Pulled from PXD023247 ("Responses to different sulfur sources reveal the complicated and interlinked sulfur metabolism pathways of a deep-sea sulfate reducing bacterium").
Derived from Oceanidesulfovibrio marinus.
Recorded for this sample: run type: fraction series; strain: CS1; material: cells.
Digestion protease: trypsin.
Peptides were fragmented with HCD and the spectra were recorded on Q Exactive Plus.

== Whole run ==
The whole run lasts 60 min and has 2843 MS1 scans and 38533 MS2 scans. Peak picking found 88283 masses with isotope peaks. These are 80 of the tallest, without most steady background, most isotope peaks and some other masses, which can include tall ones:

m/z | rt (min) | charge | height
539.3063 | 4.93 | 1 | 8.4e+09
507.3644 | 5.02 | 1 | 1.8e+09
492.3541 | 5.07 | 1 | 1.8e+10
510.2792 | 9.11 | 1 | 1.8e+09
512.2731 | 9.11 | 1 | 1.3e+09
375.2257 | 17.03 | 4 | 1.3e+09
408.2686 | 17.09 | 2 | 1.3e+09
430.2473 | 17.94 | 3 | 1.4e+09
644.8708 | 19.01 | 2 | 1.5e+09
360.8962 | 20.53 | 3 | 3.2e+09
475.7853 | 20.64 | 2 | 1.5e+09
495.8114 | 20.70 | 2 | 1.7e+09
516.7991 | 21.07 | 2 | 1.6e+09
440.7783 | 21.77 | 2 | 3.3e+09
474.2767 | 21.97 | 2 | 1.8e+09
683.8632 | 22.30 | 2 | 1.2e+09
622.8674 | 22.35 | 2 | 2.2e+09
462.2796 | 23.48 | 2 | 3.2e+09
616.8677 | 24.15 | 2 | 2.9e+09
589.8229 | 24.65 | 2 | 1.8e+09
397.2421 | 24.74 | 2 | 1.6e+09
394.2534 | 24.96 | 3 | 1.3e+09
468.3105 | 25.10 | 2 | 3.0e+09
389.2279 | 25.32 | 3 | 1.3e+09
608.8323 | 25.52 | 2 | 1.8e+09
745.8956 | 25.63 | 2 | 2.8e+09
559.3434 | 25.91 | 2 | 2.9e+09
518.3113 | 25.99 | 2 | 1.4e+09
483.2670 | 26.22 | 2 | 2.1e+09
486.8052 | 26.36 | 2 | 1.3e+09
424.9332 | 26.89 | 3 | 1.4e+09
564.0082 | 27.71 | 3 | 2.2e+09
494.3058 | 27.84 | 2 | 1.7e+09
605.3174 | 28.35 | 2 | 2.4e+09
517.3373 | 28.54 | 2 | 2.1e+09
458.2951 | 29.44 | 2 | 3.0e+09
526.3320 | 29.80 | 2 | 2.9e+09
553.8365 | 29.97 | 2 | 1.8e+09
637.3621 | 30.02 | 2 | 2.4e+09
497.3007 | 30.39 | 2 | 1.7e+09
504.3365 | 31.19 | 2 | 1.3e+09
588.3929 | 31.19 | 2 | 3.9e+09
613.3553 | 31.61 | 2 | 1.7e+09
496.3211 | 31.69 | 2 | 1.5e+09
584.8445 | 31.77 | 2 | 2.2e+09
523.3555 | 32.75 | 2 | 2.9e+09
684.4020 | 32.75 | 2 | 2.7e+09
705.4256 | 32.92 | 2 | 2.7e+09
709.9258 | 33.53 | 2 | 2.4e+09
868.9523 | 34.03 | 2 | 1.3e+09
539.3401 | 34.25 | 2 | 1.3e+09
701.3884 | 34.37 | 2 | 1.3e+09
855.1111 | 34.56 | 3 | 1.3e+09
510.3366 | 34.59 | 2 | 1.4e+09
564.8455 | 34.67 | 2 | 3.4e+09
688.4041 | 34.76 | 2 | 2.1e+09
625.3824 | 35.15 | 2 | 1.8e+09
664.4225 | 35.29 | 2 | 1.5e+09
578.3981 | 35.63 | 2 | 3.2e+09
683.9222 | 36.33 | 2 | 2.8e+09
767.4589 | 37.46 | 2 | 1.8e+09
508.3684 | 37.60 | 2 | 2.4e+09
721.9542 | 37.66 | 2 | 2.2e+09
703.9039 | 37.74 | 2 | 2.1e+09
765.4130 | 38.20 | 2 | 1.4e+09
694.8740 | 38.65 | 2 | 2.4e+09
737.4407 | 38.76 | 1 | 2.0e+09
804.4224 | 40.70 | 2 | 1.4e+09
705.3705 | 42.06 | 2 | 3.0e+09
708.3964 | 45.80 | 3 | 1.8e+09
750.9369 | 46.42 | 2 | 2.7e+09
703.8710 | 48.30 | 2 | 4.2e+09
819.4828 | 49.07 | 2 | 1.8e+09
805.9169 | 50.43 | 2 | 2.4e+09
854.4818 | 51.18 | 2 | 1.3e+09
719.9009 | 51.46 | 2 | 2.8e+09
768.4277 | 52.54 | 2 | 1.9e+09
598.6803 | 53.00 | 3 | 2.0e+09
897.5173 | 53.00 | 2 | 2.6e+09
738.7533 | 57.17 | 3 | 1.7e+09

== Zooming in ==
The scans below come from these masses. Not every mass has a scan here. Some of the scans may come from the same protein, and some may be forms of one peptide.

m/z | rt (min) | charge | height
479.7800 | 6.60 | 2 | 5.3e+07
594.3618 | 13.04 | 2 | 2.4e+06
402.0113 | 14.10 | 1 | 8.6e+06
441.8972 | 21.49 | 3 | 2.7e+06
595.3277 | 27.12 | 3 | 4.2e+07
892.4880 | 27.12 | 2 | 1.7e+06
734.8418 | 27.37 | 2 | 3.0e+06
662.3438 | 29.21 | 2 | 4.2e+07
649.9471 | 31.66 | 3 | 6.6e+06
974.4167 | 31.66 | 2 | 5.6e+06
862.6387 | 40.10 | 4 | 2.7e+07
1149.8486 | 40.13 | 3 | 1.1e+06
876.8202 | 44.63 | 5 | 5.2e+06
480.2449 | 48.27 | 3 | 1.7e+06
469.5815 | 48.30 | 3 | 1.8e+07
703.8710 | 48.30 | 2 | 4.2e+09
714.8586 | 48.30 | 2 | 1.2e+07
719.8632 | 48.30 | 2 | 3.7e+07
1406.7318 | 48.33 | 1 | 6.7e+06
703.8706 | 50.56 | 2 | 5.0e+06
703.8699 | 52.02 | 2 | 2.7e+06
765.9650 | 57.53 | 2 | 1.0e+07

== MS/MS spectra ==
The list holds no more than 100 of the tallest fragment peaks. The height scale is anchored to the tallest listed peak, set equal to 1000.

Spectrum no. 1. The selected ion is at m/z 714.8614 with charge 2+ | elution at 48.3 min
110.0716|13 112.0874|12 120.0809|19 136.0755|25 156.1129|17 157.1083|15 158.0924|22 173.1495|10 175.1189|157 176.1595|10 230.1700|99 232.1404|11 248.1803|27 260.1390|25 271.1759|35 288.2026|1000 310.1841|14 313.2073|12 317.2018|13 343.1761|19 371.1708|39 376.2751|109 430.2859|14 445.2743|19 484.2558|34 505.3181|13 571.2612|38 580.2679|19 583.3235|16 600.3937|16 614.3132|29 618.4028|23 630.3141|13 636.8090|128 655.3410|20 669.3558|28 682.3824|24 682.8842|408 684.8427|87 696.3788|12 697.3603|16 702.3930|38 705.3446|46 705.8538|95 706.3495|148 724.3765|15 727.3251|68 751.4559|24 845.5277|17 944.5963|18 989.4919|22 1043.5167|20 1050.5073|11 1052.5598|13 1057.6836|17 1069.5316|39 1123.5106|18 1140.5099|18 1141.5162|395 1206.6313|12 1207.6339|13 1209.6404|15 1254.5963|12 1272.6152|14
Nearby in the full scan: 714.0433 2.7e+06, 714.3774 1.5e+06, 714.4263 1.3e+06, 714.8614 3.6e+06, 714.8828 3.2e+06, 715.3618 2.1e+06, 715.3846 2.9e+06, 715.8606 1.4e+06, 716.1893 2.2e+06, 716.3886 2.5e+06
Best candidate: [TMT6plex]-SIC[Carbamidomethyl]DLWDLR with a sodium ion in place of a proton (+21.982 Da) (unlocalised)
Match confidence: 90%
Competing matches: none in contention
Protein: Dissimilatory-type sulfite reductase subunit alpha (dsrA, A0A6P1ZMT0)
Ions assigned:
112.0874  Imm-R-NH3
157.1083  y1-H2O+
158.0924  y1-NH3+
175.1189  y1+
230.1700  tag ion
271.1759  y2-NH3+
288.2026  y2+
317.2018  b1+
430.2859  b2+
702.3930  y5+
705.8538  p-H2O++
706.3495  p-NH3++
727.3251  b4+
1123.5106  b7-H2O+
1141.5162  b7+
1254.5963  b8+

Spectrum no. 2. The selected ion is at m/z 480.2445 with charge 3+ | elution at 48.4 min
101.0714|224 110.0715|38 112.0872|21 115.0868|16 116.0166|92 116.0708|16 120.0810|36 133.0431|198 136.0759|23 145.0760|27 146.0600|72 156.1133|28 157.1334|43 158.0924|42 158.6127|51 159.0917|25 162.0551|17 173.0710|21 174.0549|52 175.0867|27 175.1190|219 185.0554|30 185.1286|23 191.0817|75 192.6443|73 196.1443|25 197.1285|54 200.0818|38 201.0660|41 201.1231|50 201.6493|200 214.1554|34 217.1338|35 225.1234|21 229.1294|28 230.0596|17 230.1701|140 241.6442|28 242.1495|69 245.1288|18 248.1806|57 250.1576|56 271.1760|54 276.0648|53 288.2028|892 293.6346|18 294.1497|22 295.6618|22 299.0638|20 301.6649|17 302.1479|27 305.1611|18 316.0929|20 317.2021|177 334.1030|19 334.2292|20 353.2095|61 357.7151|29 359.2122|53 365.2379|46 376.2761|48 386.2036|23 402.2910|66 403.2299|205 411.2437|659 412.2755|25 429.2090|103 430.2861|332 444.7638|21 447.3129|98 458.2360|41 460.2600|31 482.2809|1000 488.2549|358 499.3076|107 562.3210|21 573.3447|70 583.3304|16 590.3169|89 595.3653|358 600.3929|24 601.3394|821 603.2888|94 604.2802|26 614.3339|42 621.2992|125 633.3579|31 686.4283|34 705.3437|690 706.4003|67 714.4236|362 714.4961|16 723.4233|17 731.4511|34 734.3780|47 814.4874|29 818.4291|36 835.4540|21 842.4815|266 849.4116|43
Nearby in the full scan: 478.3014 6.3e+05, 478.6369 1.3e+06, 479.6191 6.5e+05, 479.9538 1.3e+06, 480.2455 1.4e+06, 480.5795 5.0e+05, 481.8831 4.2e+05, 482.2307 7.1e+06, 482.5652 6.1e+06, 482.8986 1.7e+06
Against scan 1, the neutral mass is about 10.00 Da heavier. Recurring here: that scan's b1+, b2+, y1+ and y2+.
Best candidate: [TMT6plex]-SIC[Carbamidomethyl]DLW[Dioxidation]DLR
Match confidence: 90%
Competing matches: none in contention
Protein: Dissimilatory-type sulfite reductase subunit alpha (dsrA, A0A6P1ZMT0)
Ions assigned:
112.0872  Imm-R-NH3
133.0431  Imm-C(cam)
158.0924  y1-NH3+
159.0917  Imm-W
175.1190  y1+
230.1701  tag ion
271.1760  y2-NH3+
288.2028  y2+
302.1479  y4-H2O++
317.2021  b1+
386.2036  y3-NH3+
402.2910  a2+
403.2299  y3+
412.2755  b2-H2O+
430.2861  b2+
562.3210  a3+
590.3169  b3+
603.2888  y4-H2O+
621.2992  y4+
705.3437  b4+
734.3780  y5+
818.4291  b5+
849.4116  y6+

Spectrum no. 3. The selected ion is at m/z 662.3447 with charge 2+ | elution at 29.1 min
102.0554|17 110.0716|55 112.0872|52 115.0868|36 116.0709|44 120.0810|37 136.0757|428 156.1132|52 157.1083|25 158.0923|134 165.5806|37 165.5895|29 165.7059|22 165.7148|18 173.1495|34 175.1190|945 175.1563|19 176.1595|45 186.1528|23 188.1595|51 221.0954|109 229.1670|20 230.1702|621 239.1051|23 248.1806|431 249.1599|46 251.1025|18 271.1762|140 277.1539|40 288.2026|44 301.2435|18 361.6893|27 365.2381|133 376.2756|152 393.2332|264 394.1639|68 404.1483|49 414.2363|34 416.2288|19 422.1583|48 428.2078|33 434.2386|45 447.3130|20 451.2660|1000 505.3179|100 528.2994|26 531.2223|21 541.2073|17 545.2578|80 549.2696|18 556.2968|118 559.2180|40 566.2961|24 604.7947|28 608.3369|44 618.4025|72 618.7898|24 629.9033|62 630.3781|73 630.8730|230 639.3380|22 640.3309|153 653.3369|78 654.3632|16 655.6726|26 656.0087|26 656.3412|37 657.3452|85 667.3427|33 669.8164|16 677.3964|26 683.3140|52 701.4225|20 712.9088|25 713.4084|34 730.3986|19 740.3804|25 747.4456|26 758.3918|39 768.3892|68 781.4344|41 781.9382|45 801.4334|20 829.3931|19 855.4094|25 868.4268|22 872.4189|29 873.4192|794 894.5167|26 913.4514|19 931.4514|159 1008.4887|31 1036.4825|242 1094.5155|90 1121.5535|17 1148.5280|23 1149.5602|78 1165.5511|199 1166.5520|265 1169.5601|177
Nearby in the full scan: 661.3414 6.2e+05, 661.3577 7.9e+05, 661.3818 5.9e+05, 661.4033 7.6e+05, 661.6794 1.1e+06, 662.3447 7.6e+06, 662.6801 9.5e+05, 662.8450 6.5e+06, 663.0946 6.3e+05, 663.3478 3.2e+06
Best candidate: [TMT6plex]-YYTTDYLR
Match confidence: 99%
Competing matches: none in contention
Protein: Dissimilatory-type sulfite reductase subunit alpha (dsrA, A0A6P1ZMT0)
Ions assigned:
112.0872  Imm-R-NH3
136.0757  Imm-Y
157.1083  y1-H2O+
158.0923  y1-NH3+
175.1190  y1+
230.1702  tag ion
249.1599  int YL-CO
271.1762  y2-NH3+
277.1539  int YL
288.2026  y2+
365.2381  a1+
393.2332  b1+
434.2386  y3-NH3+
451.2660  y3+
528.2994  a2+
549.2696  y4-NH3+
556.2968  b2+
566.2961  y4+
639.3380  b3-H2O+
653.3369  p-H2O++
657.3452  b3+
667.3427  y5+
730.3986  a4+
740.3804  b4-H2O+
758.3918  b4+
768.3892  y6+
855.4094  b5-H2O+
873.4192  b5+
931.4514  y7+
1008.4887  a6+
1036.4825  b6+
1149.5602  b7+

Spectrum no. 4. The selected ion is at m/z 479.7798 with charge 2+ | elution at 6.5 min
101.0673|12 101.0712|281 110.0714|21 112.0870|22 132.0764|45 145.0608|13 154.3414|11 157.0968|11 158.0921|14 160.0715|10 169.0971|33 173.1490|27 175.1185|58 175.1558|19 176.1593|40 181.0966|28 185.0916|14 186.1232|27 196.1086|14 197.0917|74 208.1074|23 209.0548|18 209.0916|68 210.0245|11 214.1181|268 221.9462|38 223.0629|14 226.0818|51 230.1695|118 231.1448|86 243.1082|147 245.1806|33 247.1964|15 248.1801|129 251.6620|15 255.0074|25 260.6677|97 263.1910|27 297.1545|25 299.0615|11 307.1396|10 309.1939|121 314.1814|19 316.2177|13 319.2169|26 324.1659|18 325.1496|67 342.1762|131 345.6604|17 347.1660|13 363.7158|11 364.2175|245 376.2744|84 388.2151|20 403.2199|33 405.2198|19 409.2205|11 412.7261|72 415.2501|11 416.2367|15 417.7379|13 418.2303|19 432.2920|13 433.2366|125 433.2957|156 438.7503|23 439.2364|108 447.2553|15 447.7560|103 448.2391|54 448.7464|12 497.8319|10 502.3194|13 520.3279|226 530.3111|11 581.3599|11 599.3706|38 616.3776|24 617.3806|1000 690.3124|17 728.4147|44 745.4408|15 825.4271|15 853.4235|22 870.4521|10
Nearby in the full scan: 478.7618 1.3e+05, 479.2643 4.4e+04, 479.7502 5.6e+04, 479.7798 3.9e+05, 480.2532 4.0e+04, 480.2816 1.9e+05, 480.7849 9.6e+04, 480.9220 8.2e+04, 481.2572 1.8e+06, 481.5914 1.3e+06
Best candidate: VNQPSGK[TMT6plex]
Match confidence: 98%
Competing matches: none in contention
Protein: Dissimilatory-type sulfite reductase subunit alpha (dsrA, A0A6P1ZMT0)
Ions assigned:
101.0712  Imm-Q
145.0608  int SG
157.0968  int PS-CO
185.0916  int PS
186.1232  a2+
196.1086  b2-H2O+
197.0917  b2-NH3+
214.1181  b2+
230.1695  tag ion
243.1082  int NQ
309.1939  y4++
314.1814  a3+
324.1659  b3-H2O+
325.1496  b3-NH3+
342.1762  b3+
364.2175  y5-H2O++
376.2744  y1+
433.2957  y2+
502.3194  y3-H2O+
520.3279  y3+
599.3706  y4-H2O+
617.3806  y4+
728.4147  y5-NH3+
745.4408  y5+

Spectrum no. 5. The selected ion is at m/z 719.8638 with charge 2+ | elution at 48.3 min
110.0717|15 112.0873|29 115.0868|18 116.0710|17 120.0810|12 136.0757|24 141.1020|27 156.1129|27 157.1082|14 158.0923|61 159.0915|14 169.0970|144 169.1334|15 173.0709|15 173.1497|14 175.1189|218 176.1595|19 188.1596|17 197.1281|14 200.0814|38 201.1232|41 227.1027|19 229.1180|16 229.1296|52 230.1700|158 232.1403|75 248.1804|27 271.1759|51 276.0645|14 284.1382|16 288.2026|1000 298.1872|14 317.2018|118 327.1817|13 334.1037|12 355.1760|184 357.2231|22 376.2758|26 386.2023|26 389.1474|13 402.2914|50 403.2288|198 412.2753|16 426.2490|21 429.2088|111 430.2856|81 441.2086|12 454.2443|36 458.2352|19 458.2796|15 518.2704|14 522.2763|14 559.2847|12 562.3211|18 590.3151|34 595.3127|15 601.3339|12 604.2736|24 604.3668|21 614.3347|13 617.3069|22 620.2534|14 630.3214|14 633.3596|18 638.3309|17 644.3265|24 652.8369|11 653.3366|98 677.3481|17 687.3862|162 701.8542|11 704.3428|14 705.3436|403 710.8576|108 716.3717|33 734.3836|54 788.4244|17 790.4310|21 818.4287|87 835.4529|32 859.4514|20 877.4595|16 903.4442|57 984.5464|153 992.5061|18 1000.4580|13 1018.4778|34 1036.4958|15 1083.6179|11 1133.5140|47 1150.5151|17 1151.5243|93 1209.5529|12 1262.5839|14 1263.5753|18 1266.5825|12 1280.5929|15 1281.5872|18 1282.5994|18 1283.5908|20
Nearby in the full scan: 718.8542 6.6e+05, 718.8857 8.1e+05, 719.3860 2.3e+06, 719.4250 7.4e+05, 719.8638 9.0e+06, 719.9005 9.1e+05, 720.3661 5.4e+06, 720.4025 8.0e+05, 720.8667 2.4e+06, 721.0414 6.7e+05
The same neutral mass as scan 2, in a different charge state and at about the same time. Recurring here: scan 2's b2+, b3+, b4+, b5+, y1+, y2+, y3+ and y5+.
Best candidate: [TMT6plex]-SIC[Carbamidomethyl]DLW[Dioxidation]DLR
Match confidence: 90%
Competing matches: none in contention
Protein: Dissimilatory-type sulfite reductase subunit alpha (dsrA, A0A6P1ZMT0)
Ions assigned:
112.0873  Imm-R-NH3
157.1082  y1-H2O+
158.0923  y1-NH3+
159.0915  Imm-W
175.1189  y1+
201.1232  int DL-CO
229.1180  int DL
230.1700  tag ion
271.1759  y2-NH3+
276.0645  int C[Carbamidomethyl]D
288.2026  y2+
317.2018  b1+
334.1037  int W[Dioxidation]D
386.2023  y3-NH3+
389.1474  int IC[Carbamidomethyl]D
402.2914  a2+
403.2288  y3+
412.2753  b2-H2O+
430.2856  b2+
562.3211  a3+
590.3151  b3+
604.2736  y4-NH3+
677.3481  a4+
705.3436  b4+
710.8576  p-H2O++
716.3717  y5-H2O+
734.3836  y5+
790.4310  a5+
818.4287  b5+
1018.4778  b6-H2O+
1036.4958  b6+
1133.5140  b7-H2O+
1151.5243  b7+

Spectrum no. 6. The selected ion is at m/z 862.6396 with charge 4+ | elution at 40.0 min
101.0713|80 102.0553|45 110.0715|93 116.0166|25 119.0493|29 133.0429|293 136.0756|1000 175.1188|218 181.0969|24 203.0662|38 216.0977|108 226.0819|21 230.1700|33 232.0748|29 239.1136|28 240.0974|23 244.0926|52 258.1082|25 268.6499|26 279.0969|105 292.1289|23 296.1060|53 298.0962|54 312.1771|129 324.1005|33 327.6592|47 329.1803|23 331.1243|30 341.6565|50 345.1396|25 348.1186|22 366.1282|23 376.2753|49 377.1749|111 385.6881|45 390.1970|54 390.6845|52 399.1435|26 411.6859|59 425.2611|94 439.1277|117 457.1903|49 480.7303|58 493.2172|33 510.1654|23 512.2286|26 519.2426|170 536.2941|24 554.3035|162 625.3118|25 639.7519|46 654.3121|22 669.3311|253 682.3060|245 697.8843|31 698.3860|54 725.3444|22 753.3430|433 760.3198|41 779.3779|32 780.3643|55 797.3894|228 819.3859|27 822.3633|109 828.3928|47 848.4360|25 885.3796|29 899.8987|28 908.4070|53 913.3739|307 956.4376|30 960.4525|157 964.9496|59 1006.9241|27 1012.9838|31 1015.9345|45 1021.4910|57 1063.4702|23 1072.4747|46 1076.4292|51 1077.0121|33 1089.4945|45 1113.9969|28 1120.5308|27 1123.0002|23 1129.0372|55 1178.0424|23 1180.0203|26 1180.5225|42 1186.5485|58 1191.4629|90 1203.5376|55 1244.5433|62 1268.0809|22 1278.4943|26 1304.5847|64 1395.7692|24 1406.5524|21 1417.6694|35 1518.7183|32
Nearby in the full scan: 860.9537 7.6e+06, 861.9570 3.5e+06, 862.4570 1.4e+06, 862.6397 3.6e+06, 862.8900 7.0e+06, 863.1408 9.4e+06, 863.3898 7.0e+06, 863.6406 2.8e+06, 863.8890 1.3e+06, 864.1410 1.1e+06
Best candidate: [TMT6plex]-C[Carbamidomethyl]EYAC[Carbamidomethyl]YDSQLLC[Carbamidomethyl]HTLTNEYQDELHR
Match confidence: 99%
Competing matches: none in contention
Protein: Dissimilatory-type sulfite reductase subunit alpha (dsrA, A0A6P1ZMT0)
Ions assigned:
101.0713  Imm-Q
102.0553  Imm-E
110.0715  Imm-H
133.0429  Imm-C(cam)
136.0756  Imm-Y
175.1188  y1+
203.0662  int DS
216.0977  int SQ
226.0819  int NE-H2O
230.1700  tag ion
232.0748  int AC[Carbamidomethyl]
239.1136  int HT
244.0926  int NE
268.6499  y4-H2O++
279.0969  int YD
292.1289  int YQ
296.1060  int C[Carbamidomethyl]Y-CO
298.0962  int C[Carbamidomethyl]H
312.1771  y2+
324.1005  int C[Carbamidomethyl]Y
329.1803  int SQL
331.1243  int DSQ
345.1396  int TNE
348.1186  int YDS-H2O
366.1282  int YDS
390.1970  b1+
390.6845  y6-NH3++
399.1435  int C[Carbamidomethyl]HT
425.2611  y3+
439.1277  int C[Carbamidomethyl]YD
480.7303  y7++
510.1654  int AC[Carbamidomethyl]YD
512.2286  int LC[Carbamidomethyl]HT
519.2426  b2+
536.2941  y4-H2O+
554.3035  y4+
654.3121  a3+
669.3311  y5+
682.3060  b3+
725.3444  a4+
753.3430  b4+
779.3779  y6-H2O+
780.3643  y6-NH3+
797.3894  y6+
819.3859  y13-H2O++
828.3928  y13++
885.3796  a5+
899.8987  y14-NH3++
908.4070  y14++
913.3739  b5+
956.4376  y15-NH3++
960.4525  y7+
964.9496  y15++
1006.9241  b14-H2O++
1012.9838  y16-NH3++
1015.9345  b14++
1021.4910  y16++
1063.4702  b15-H2O++
1072.4747  b15++
1076.4292  b6+
1077.0121  y17-NH3++
1089.4945  y8+
1113.9969  b16-H2O++
1120.5308  y18-NH3++
1123.0002  b16++
1129.0372  y18++
1178.0424  y19-NH3++
1180.0203  b17++
1180.5225  b17++ isotope
1186.5485  y19++
1191.4629  b7+
1203.5376  y9+
1244.5433  b18++
1268.0809  y20++
1278.4943  b8+
1304.5847  y10+
1406.5524  b9+
1417.6694  y11+
1518.7183  y12+

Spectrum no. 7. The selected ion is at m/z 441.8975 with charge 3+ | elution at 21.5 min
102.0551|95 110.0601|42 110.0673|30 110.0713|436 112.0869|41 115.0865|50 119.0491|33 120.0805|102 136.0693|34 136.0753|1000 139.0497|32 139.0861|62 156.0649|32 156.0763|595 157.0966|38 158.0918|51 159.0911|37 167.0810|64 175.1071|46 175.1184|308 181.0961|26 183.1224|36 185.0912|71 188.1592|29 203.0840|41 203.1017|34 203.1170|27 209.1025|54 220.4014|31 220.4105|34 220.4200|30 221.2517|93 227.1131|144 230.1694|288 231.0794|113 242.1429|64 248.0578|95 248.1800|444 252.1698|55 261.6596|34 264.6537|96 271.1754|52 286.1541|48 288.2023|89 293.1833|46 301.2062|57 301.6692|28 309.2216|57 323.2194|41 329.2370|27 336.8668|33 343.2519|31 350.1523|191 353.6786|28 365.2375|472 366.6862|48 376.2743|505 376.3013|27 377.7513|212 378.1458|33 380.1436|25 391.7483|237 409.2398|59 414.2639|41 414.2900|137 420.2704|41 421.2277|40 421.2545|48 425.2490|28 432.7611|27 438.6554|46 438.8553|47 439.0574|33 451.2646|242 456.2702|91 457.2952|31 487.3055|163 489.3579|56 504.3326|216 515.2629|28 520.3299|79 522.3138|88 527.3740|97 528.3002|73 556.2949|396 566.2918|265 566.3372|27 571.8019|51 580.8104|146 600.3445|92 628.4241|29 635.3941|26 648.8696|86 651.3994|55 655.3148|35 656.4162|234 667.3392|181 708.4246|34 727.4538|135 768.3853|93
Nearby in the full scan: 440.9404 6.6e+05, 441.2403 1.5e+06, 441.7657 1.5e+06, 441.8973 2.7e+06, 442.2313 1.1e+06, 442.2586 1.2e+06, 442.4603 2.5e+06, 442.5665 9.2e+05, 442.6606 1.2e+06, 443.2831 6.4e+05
The same neutral mass as scan 3, at another charge, but 8 min earlier. Recurring here: scan 3's b2+, y1+, y2+, y3+, y4+, y5+ and y6+.
Best candidate: [TMT6plex]-YYTTDYLR
Match confidence: 99%
Competing matches: none in contention
Protein: Dissimilatory-type sulfite reductase subunit alpha (dsrA, A0A6P1ZMT0)
Ions assigned:
112.0869  Imm-R-NH3
136.0753  Imm-Y
158.0918  y1-NH3+
175.1184  y1+
230.1694  tag ion
271.1754  y2-NH3+
288.2023  y2+
365.2375  a1+
380.1436  int TDY
451.2646  y3+
528.3002  a2+
556.2949  b2+
566.2918  y4+
667.3392  y5+
768.3853  y6+

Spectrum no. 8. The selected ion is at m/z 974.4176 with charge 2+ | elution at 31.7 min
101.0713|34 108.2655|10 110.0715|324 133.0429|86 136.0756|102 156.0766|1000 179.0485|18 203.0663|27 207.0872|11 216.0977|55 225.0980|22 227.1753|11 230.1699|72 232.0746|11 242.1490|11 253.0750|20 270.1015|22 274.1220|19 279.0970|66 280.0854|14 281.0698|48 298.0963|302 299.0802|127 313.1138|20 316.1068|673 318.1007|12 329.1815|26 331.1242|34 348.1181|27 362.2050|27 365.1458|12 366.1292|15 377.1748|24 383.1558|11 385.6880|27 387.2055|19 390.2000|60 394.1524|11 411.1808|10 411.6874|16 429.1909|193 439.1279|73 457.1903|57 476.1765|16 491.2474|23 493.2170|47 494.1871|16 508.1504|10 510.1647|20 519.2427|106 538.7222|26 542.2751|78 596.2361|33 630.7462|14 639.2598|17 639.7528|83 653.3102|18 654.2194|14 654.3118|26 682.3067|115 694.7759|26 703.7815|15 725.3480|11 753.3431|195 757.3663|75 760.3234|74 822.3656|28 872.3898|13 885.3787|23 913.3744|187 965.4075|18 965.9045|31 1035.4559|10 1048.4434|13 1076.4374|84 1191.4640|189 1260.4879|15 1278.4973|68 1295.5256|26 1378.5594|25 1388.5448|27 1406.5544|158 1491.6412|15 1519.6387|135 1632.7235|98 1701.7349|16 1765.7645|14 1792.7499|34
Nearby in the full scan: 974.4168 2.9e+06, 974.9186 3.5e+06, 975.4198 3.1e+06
Compared with scan 6, this peptide measures about 1499.71 Da lighter. Recurring here: that scan's b2+, b3+, b4+, b5+, b6+, b7+, b8+ and b9+.
Best candidate: [TMT6plex]-C[Carbamidomethyl]EYAC[Carbamidomethyl]YDSQLLC[Carbamidomethyl]H
Match confidence: 99%
Competing matches: none in contention
Protein: Dissimilatory-type sulfite reductase subunit alpha (dsrA, A0A6P1ZMT0)
Ions assigned:
101.0713  Imm-Q
110.0715  Imm-H
133.0429  Imm-C(cam)
136.0756  Imm-Y
156.0766  y1+
203.0663  int DS
216.0977  int SQ
227.1753  int LL
230.1699  tag ion
232.0746  int AC[Carbamidomethyl]
242.1490  int QL
274.1220  int LC[Carbamidomethyl]
279.0970  int YD
298.0963  y2-H2O+
313.1138  int DSQ-H2O
316.1068  y2+
329.1815  int SQL
331.1242  int DSQ
348.1181  int YDS-H2O
362.2050  a1+
366.1292  int YDS
387.2055  int LLC[Carbamidomethyl]
390.2000  b1+
411.1808  y3-H2O+
429.1909  y3+
439.1279  int C[Carbamidomethyl]YD
491.2474  a2+
494.1871  int YDSQ
510.1647  int AC[Carbamidomethyl]YD
519.2427  b2+
542.2751  y4+
653.3102  y5-NH3+
654.3118  a3+
682.3067  b3+
725.3480  a4+
753.3431  b4+
757.3663  y6+
872.3898  y7+
885.3787  a5+
913.3744  b5+
965.4075  p-H2O++
965.9045  p-NH3++
1035.4559  y8+
1048.4434  a6+
1076.4374  b6+
1191.4640  b7+
1260.4879  b8-H2O+
1278.4973  b8+
1378.5594  a9+
1388.5448  b9-H2O+
1406.5544  b9+
1491.6412  a10+
1519.6387  b10+
1632.7235  b11+
1792.7499  b12+

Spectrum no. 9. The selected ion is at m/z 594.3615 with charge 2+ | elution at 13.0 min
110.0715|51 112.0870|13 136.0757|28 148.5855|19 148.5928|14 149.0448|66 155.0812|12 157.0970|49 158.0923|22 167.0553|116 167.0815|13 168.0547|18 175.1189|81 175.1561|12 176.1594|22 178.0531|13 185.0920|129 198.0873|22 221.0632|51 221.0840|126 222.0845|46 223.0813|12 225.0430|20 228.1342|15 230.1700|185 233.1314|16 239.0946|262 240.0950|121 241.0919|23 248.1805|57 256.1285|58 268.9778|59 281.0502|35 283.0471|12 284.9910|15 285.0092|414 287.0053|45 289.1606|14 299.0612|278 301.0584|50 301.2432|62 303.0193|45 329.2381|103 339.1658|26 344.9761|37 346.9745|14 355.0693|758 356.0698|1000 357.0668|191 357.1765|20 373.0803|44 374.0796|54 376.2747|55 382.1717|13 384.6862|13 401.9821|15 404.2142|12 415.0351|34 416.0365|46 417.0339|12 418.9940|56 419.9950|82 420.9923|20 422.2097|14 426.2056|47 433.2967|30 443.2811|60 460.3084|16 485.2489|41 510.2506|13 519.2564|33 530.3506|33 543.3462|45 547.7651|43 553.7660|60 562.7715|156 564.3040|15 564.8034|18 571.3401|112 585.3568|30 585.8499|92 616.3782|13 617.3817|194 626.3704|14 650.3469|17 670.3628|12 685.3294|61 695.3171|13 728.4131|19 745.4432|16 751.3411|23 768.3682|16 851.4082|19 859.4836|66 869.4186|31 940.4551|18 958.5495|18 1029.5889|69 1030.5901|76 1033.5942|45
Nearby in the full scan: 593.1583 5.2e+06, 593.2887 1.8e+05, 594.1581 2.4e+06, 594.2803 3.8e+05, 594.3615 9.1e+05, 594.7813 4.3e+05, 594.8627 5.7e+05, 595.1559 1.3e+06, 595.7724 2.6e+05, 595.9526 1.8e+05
Compared with scan 4, the neutral mass is about 229.16 Da heavier. Shared peaks include that scan's y1+, y2+, y4+ and y5+. Moved by the same mass: that scan's b2+ to 443.2811, b3+ to 571.3401.
Best candidate: [TMT6plex]-VNQPSGK[TMT6plex]
Match confidence: 90%
Competing matches: none in contention
Protein: Dissimilatory-type sulfite reductase subunit alpha (dsrA, A0A6P1ZMT0)
Ions assigned:
230.1700  tag ion
301.2432  a1+
329.2381  b1+
376.2747  y1+
433.2967  y2+
443.2811  b2+
543.3462  a3+
571.3401  b3+
585.3568  p-H2O++
585.8499  p-NH3++
617.3817  y4+
728.4131  y5-NH3+
745.4432  y5+
859.4836  y6+

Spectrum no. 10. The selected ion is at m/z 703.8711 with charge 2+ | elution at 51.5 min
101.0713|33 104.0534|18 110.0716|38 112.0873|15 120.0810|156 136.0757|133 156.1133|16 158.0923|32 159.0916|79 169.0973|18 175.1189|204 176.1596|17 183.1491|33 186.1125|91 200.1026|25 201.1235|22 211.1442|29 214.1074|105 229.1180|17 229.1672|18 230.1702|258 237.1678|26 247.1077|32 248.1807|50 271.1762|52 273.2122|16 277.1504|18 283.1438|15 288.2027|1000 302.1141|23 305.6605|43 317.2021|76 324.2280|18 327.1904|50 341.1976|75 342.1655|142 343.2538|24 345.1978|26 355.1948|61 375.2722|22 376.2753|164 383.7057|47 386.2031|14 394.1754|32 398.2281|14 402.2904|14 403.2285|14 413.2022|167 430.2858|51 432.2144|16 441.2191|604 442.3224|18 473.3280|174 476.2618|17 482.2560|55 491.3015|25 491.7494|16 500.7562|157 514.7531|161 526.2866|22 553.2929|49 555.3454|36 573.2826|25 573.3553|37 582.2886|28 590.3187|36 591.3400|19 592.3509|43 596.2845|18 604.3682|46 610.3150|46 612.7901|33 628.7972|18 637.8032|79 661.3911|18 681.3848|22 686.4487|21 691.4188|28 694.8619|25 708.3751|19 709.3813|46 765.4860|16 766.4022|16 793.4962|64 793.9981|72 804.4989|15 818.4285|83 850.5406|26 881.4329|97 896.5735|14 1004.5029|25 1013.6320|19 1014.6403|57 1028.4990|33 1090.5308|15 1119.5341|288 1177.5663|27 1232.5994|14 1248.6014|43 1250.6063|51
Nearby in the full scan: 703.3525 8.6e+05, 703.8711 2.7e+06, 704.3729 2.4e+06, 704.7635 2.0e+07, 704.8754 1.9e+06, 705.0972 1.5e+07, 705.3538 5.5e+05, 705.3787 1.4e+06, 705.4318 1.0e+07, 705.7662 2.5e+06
Compared with scan 1, this peptide measures about 21.98 Da lighter. Recurring here: that scan's b1+, b2+, y1+ and y2+. Shifted by that mass: that scan's b7+ to 1119.5341.
Best candidate: [TMT6plex]-SIC[Carbamidomethyl]DLWDLR
Match confidence: 99%
Competing matches: none in contention
Protein: Dissimilatory-type sulfite reductase subunit alpha (dsrA, A0A6P1ZMT0)
Ions assigned:
112.0873  Imm-R-NH3
158.0923  y1-NH3+
159.0916  Imm-W
175.1189  y1+
230.1702  tag ion
271.1762  y2-NH3+
288.2027  y2+
317.2021  b1+
386.2031  y3-NH3+
402.2904  a2+
403.2285  y3+
430.2858  b2+
590.3187  b3+
694.8619  p-H2O++
818.4285  b5+
1004.5029  b6+
1090.5308  y8+
1119.5341  b7+

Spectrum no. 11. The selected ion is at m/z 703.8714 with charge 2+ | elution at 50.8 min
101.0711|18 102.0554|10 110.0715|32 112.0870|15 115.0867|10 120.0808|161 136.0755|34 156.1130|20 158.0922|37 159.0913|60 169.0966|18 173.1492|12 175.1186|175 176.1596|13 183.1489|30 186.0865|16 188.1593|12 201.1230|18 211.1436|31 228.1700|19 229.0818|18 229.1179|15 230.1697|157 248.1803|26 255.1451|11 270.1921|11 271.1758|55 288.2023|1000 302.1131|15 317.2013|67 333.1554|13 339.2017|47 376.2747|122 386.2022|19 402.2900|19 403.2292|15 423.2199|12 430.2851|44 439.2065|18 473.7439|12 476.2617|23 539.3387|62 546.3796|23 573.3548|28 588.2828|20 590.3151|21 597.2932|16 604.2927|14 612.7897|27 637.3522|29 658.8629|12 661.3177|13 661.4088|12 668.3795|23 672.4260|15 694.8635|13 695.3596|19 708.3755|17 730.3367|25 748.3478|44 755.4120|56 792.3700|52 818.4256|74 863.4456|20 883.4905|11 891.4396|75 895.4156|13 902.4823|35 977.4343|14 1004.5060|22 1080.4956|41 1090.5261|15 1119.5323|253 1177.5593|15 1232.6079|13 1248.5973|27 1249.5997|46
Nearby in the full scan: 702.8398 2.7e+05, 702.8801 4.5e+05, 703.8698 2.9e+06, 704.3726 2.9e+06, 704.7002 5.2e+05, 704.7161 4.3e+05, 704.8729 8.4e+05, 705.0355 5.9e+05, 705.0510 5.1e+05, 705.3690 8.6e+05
The same precursor as scan 10. The peaks in common include that scan's b3+, b5+, b6+, b7+, y1+, y2+, y3+ and y8+.
Best candidate: [TMT6plex]-SIC[Carbamidomethyl]DLWDLR
Match confidence: 99%
Competing matches: none in contention
Protein: Dissimilatory-type sulfite reductase subunit alpha (dsrA, A0A6P1ZMT0)
Ions assigned:
112.0870  Imm-R-NH3
158.0922  y1-NH3+
159.0913  Imm-W
175.1186  y1+
201.1230  int DL-CO
229.1179  int DL
230.1697  tag ion
270.1921  y2-H2O+
271.1758  y2-NH3+
288.2023  y2+
302.1131  int WD
317.2013  b1+
386.2022  y3-NH3+
402.2900  a2+
403.2292  y3+
430.2851  b2+
590.3151  b3+
694.8635  p-H2O++
695.3596  p-NH3++
818.4256  b5+
1004.5060  b6+
1090.5261  y8+
1119.5323  b7+
1232.6079  b8+

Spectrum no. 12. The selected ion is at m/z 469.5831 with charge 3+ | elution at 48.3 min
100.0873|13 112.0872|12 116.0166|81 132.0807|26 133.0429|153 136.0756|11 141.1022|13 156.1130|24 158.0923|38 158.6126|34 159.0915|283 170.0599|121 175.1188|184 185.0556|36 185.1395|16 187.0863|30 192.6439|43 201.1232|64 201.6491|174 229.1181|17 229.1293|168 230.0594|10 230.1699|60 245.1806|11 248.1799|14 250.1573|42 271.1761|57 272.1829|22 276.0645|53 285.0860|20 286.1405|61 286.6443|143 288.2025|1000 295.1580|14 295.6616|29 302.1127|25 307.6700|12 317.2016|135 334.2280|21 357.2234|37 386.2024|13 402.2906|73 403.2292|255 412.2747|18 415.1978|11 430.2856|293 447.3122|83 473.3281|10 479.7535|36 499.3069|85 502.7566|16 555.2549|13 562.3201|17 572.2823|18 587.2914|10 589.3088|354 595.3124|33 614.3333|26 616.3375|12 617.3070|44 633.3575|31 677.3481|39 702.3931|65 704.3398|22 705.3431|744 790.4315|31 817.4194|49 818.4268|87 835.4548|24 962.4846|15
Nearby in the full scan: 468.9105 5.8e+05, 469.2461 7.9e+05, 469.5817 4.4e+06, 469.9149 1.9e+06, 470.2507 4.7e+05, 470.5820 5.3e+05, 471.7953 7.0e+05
Same neutral mass as scan 10, at another charge, but 3 min earlier. Shared peaks include that scan's b1+, b2+, b5+, y1+, y2+ and y3+.
Best candidate: [TMT6plex]-SIC[Carbamidomethyl]DLWDLR
Match confidence: 99%
Competing matches: none in contention
Protein: Dissimilatory-type sulfite reductase subunit alpha (dsrA, A0A6P1ZMT0)
Ions assigned:
112.0872  Imm-R-NH3
133.0429  Imm-C(cam)
158.0923  y1-NH3+
159.0915  Imm-W
175.1188  y1+
201.1232  int DL-CO
229.1181  int DL
230.1699  tag ion
271.1761  y2-NH3+
276.0645  int C[Carbamidomethyl]D
286.6443  y4-NH3++
288.2025  y2+
295.1580  y4++
302.1127  int WD
317.2016  b1+
386.2024  y3-NH3+
402.2906  a2+
403.2292  y3+
412.2747  b2-H2O+
415.1978  int DLW
430.2856  b2+
562.3201  a3+
572.2823  y4-NH3+
589.3088  y4+
677.3481  a4+
702.3931  y5+
705.3431  b4+
790.4315  a5+
817.4194  y6+
818.4268  b5+

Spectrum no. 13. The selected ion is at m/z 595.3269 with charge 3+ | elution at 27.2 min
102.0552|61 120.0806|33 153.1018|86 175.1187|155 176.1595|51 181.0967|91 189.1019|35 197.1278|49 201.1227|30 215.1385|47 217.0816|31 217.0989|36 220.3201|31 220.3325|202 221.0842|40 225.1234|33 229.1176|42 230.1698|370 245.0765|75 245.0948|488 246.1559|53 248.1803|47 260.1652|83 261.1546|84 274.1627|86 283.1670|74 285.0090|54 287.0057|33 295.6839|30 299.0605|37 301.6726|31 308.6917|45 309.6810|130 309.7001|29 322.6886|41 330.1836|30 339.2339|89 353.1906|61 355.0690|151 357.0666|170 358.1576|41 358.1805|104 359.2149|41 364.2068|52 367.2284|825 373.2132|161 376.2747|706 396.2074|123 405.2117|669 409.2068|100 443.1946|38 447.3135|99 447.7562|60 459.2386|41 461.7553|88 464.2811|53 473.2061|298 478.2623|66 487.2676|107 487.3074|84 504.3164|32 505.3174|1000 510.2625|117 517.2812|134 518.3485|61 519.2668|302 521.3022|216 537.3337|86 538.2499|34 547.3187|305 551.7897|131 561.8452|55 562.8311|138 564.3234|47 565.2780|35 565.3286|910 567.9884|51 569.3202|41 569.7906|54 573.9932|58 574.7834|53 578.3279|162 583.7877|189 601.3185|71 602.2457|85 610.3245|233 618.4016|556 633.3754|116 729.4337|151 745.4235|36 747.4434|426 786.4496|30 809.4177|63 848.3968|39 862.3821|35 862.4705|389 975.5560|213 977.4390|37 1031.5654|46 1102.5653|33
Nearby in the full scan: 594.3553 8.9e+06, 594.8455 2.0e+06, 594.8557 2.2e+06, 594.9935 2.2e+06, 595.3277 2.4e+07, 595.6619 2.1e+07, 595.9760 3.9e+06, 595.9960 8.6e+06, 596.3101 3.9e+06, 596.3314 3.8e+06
Best candidate: [TMT6plex]-HPTPM[Oxidation]LDELEK[TMT6plex]
Match confidence: 99%
Competing matches: none in contention
Protein: Dissimilatory-type sulfite reductase subunit alpha (dsrA, A0A6P1ZMT0)
Ions assigned:
102.0552  Imm-E
201.1227  int LD-CO
217.0816  int DE-CO
217.0989  int PM[Oxidation]-CO
229.1176  int LD
230.1698  tag ion
245.0765  int DE
245.0948  int PM[Oxidation]
274.1627  b3-H2O++
283.1670  b3++
322.6886  b4-H2O++
339.2339  a1+
358.1576  int LDE
358.1805  int PM[Oxidation]L
367.2284  b1+
376.2747  y1+
396.2074  b5-H2O++
405.2117  b5++
443.1946  int PTPM[Oxidation]
461.7553  b6++
464.2811  b2+
473.2061  int PM[Oxidation]LD
487.3074  y2-H2O+
505.3174  y2+
510.2625  b7-H2O++
519.2668  b7++
537.3337  a3+
547.3187  b3-H2O+
565.3286  b3+
573.9932  p-CH4SO+++
574.7834  b8-H2O++
578.3279  y8-CH4SO++
583.7877  b8++
601.3185  y8-H2O++
602.2457  int PM[Oxidation]LDE
610.3245  y8++
618.4016  y3+
729.4337  y4-H2O+
747.4434  y4+
809.4177  b5+
862.4705  y5+
975.5560  y6+
1102.5653  b8-CH4SO+

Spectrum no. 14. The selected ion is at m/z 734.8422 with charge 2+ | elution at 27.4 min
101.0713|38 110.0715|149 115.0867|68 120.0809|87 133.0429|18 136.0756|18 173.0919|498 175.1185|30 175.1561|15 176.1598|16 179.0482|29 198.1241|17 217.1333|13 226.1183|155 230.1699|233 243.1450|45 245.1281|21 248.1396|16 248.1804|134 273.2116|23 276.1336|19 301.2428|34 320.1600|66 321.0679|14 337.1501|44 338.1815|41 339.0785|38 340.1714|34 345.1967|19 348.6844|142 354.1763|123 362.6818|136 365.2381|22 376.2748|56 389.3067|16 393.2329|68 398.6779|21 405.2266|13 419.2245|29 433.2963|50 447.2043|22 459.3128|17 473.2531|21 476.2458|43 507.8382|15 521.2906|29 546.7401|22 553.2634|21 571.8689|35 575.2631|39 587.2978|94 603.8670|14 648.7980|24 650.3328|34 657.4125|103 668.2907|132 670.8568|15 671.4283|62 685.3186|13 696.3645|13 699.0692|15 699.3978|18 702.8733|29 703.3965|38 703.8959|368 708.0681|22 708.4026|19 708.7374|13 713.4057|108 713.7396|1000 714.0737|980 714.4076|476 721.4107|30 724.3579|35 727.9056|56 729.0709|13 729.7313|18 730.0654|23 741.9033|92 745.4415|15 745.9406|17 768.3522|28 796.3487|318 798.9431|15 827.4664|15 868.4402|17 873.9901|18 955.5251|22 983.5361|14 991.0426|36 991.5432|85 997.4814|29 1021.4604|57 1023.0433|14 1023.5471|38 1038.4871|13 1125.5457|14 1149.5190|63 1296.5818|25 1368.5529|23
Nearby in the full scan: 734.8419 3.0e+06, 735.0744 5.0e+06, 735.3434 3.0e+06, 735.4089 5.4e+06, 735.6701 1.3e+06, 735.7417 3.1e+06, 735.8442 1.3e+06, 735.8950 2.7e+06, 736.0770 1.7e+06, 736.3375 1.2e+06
Best candidate: [TMT6plex]-YC[Carbamidomethyl]DQPQQFPG
Match confidence: 99%
Competing matches: none in contention
Protein: Dissimilatory-type sulfite reductase subunit alpha (dsrA, A0A6P1ZMT0)
Ions assigned:
101.0713  Imm-Q
120.0809  Imm-F
133.0429  Imm-C(cam)
136.0756  Imm-Y
173.0919  y2+
230.1699  tag ion
320.1600  y3+
365.2381  a1+
393.2329  b1+
553.2634  b2+
668.2907  b3+
768.3522  a4+
796.3487  b4+
1021.4604  b6+
1149.5190  b7+
1296.5818  b8+

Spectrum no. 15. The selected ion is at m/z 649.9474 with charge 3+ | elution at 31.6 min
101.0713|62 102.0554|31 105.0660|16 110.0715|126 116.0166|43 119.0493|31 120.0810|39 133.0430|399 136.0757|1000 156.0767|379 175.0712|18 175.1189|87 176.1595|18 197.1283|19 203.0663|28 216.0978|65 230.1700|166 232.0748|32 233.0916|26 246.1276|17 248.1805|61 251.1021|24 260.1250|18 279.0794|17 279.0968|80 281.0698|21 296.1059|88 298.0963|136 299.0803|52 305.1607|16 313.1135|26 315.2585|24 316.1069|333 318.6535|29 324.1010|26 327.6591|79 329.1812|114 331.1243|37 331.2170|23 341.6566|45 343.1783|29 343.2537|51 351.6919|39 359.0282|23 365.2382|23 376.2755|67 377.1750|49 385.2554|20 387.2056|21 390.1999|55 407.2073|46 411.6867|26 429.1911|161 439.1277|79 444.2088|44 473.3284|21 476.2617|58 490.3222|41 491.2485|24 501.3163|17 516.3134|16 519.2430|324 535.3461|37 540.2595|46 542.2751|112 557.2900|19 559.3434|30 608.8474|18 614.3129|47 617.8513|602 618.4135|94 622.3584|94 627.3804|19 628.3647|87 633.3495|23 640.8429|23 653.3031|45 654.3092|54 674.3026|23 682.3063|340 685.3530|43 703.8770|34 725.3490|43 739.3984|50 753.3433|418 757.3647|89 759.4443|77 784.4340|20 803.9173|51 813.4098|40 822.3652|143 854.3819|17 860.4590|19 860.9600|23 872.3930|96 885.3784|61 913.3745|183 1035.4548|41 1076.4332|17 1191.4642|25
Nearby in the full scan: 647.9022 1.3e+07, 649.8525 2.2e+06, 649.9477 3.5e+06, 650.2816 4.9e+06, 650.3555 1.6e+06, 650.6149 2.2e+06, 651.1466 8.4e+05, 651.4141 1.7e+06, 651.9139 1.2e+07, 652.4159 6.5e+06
Same neutral mass as scan 8, in a different charge state and at about the same time. The peaks in common include scan 8's b7+, y1+, y2+, y3+, y4+, y6+, y7+ and y8+.
Best candidate: [TMT6plex]-C[Carbamidomethyl]EYAC[Carbamidomethyl]YDSQLLC[Carbamidomethyl]H
Match confidence: 99%
Competing matches: none in contention
Protein: Dissimilatory-type sulfite reductase subunit alpha (dsrA, A0A6P1ZMT0)
Ions assigned:
101.0713  Imm-Q
102.0554  Imm-E
110.0715  Imm-H
133.0430  Imm-C(cam)
136.0757  Imm-Y
156.0767  y1+
175.0712  int DS-CO
203.0663  int DS
216.0978  int SQ
230.1700  tag ion
232.0748  int AC[Carbamidomethyl]
251.1021  int YD-CO
279.0968  int YD
296.1059  int C[Carbamidomethyl]Y-CO
298.0963  y2-H2O+
313.1135  int DSQ-H2O
316.1069  y2+
324.1010  int C[Carbamidomethyl]Y
329.1812  int SQL
331.1243  int DSQ
387.2056  int LLC[Carbamidomethyl]
390.1999  b1+
429.1911  y3+
439.1277  int C[Carbamidomethyl]YD
444.2088  int DSQL
491.2485  a2+
519.2430  b2+
542.2751  y4+
653.3031  y5-NH3+
654.3092  a3+
682.3063  b3+
725.3490  a4+
753.3433  b4+
757.3647  y6+
854.3819  y7-H2O+
872.3930  y7+
885.3784  a5+
913.3745  b5+
1035.4548  y8+
1076.4332  b6+
1191.4642  b7+

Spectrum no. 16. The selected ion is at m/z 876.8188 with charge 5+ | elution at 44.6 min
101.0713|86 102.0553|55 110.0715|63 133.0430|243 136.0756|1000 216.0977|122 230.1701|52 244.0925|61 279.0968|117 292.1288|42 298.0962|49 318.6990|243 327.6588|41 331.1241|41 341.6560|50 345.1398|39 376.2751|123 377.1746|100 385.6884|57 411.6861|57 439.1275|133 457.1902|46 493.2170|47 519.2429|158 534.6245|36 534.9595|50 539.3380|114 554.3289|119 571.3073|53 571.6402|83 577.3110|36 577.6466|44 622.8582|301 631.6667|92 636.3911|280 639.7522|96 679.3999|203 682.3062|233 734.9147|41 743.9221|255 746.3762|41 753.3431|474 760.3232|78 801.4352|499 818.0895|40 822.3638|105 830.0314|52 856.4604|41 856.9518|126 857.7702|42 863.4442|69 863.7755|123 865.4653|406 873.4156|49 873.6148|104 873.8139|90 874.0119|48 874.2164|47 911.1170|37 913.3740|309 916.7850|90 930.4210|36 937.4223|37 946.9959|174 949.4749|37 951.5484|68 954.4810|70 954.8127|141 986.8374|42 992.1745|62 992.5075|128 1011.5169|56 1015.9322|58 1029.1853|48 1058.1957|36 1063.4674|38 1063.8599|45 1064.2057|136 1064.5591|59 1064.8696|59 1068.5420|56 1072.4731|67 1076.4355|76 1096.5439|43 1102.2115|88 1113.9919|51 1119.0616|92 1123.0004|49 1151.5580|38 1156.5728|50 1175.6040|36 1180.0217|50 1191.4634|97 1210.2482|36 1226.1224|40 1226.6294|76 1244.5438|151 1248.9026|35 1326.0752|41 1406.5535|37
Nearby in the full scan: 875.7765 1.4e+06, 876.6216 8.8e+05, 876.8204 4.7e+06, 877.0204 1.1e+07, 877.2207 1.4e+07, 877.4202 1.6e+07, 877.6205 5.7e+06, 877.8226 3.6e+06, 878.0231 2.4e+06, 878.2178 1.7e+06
Against scan 6, this peptide measures about 932.53 Da heavier. Shared peaks include scan 6's b6+, b7+, b9+, b14++, b15++, b16++, b17++ and b18++. Shifted by that mass, divided by the ion's charge: that scan's y7++ to 946.9959 (y13++ here).
Best candidate: [TMT6plex]-C[Carbamidomethyl]EYAC[Carbamidomethyl]YDSQLLC[Carbamidomethyl]HTLTNEYQDELHRPAFPYK[TMT6plex]
Match confidence: 99%
Competing matches: none in contention
Protein: Dissimilatory-type sulfite reductase subunit alpha (dsrA, A0A6P1ZMT0)
Ions assigned:
101.0713  Imm-Q
102.0553  Imm-E
110.0715  Imm-H
133.0430  Imm-C(cam)
136.0756  Imm-Y
216.0977  int SQ
230.1701  tag ion
244.0925  int NE
279.0968  int YD
292.1288  int YQ
298.0962  int C[Carbamidomethyl]H
318.6990  y3++
331.1241  int DSQ
345.1398  int TNE
376.2751  y1+
439.1275  int C[Carbamidomethyl]YD
519.2429  b2+
534.6245  y11+++
534.9595  y11+++ isotope
539.3380  y2+
554.3289  y7++
577.3110  y12+++
577.6466  y12+++ isotope
622.8582  y8++
631.6667  y13+++
636.3911  y3+
679.3999  y9++
682.3062  b3+
734.9147  y10-H2O++
743.9221  y10++
746.3762  y16+++
753.3431  b4+
801.4352  y11++
856.4604  y12-H2O++
856.9518  y12-NH3++
863.4442  y19+++
863.7755  y19+++ isotope
865.4653  y12++
873.4156  p-NH3^5
873.6148  p-NH3^5 isotope
873.8139  p-NH3^5 2nd isotope
874.0119  p-NH3^5 3rd isotope
913.3740  b5+
916.7850  y20+++
946.9959  y13++
951.5484  y6+
954.4810  y21+++
954.8127  y21+++ isotope
992.1745  y22+++
992.5075  y22+++ isotope
1011.5169  y14++
1015.9322  b14++
1063.4674  b15-H2O++
1068.5420  y15++
1072.4731  b15++
1076.4355  b6+
1102.2115  y25+++
1113.9919  b16-H2O++
1119.0616  y16++
1123.0004  b16++
1156.5728  y26+++
1175.6040  y17++
1180.0217  b17++
1191.4634  b7+
1226.1224  y18++
1226.6294  y18++ isotope
1244.5438  b18++
1248.9026  b28+++
1326.0752  b19++
1406.5535  b9+

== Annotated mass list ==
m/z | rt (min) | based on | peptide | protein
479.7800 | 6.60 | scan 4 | VNQPSGK[TMT6plex] | dsrA
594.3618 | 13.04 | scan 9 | [TMT6plex]-VNQPSGK[TMT6plex] | dsrA
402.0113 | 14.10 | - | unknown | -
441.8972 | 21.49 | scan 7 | [TMT6plex]-YYTTDYLR | dsrA
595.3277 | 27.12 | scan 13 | [TMT6plex]-HPTPM[Oxidation]LDELEK[TMT6plex] | dsrA
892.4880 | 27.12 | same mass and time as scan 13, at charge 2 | [TMT6plex]-HPTPM[Oxidation]LDELEK[TMT6plex] | dsrA
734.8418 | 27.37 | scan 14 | [TMT6plex]-YC[Carbamidomethyl]DQPQQFPG | dsrA
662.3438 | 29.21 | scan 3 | [TMT6plex]-YYTTDYLR | dsrA
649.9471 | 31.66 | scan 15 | [TMT6plex]-C[Carbamidomethyl]EYAC[Carbamidomethyl]YDSQLLC[Carbamidomethyl]H | dsrA
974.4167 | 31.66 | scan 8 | [TMT6plex]-C[Carbamidomethyl]EYAC[Carbamidomethyl]YDSQLLC[Carbamidomethyl]H | dsrA
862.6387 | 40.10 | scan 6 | [TMT6plex]-C[Carbamidomethyl]EYAC[Carbamidomethyl]YDSQLLC[Carbamidomethyl]HTLTNEYQDELHR | dsrA
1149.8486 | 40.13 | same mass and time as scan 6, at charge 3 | [TMT6plex]-C[Carbamidomethyl]EYAC[Carbamidomethyl]YDSQLLC[Carbamidomethyl]HTLTNEYQDELHR | dsrA
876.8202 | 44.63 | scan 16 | [TMT6plex]-C[Carbamidomethyl]EYAC[Carbamidomethyl]YDSQLLC[Carbamidomethyl]HTLTNEYQDELHRPAFPYK[TMT6plex] | dsrA
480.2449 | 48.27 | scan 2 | [TMT6plex]-SIC[Carbamidomethyl]DLW[Dioxidation]DLR | dsrA
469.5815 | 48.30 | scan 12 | [TMT6plex]-SIC[Carbamidomethyl]DLWDLR | dsrA
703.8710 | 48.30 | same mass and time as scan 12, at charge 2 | [TMT6plex]-SIC[Carbamidomethyl]DLWDLR | dsrA
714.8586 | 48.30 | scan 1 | [TMT6plex]-SIC[Carbamidomethyl]DLWDLR and a sodium ion in place of a proton (+21.982 Da), position not fixed by the fragments | dsrA
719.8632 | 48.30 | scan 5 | [TMT6plex]-SIC[Carbamidomethyl]DLW[Dioxidation]DLR | dsrA
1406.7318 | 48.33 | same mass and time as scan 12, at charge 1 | [TMT6plex]-SIC[Carbamidomethyl]DLWDLR | dsrA
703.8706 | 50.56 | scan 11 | [TMT6plex]-SIC[Carbamidomethyl]DLWDLR | dsrA
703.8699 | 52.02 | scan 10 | [TMT6plex]-SIC[Carbamidomethyl]DLWDLR | dsrA
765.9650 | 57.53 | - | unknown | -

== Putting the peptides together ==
- Scans 1, 2, 3, 4, 5, 6, 7, 8, 9, 10, 11, 12, 13, 14, 15 and 16: 8 peptides of Dissimilatory-type sulfite reductase subunit alpha (dsrA, A0A6P1ZMT0). These scans cover residues 4-14, 84-93, 102-125 and 183-213 of its 437 residues.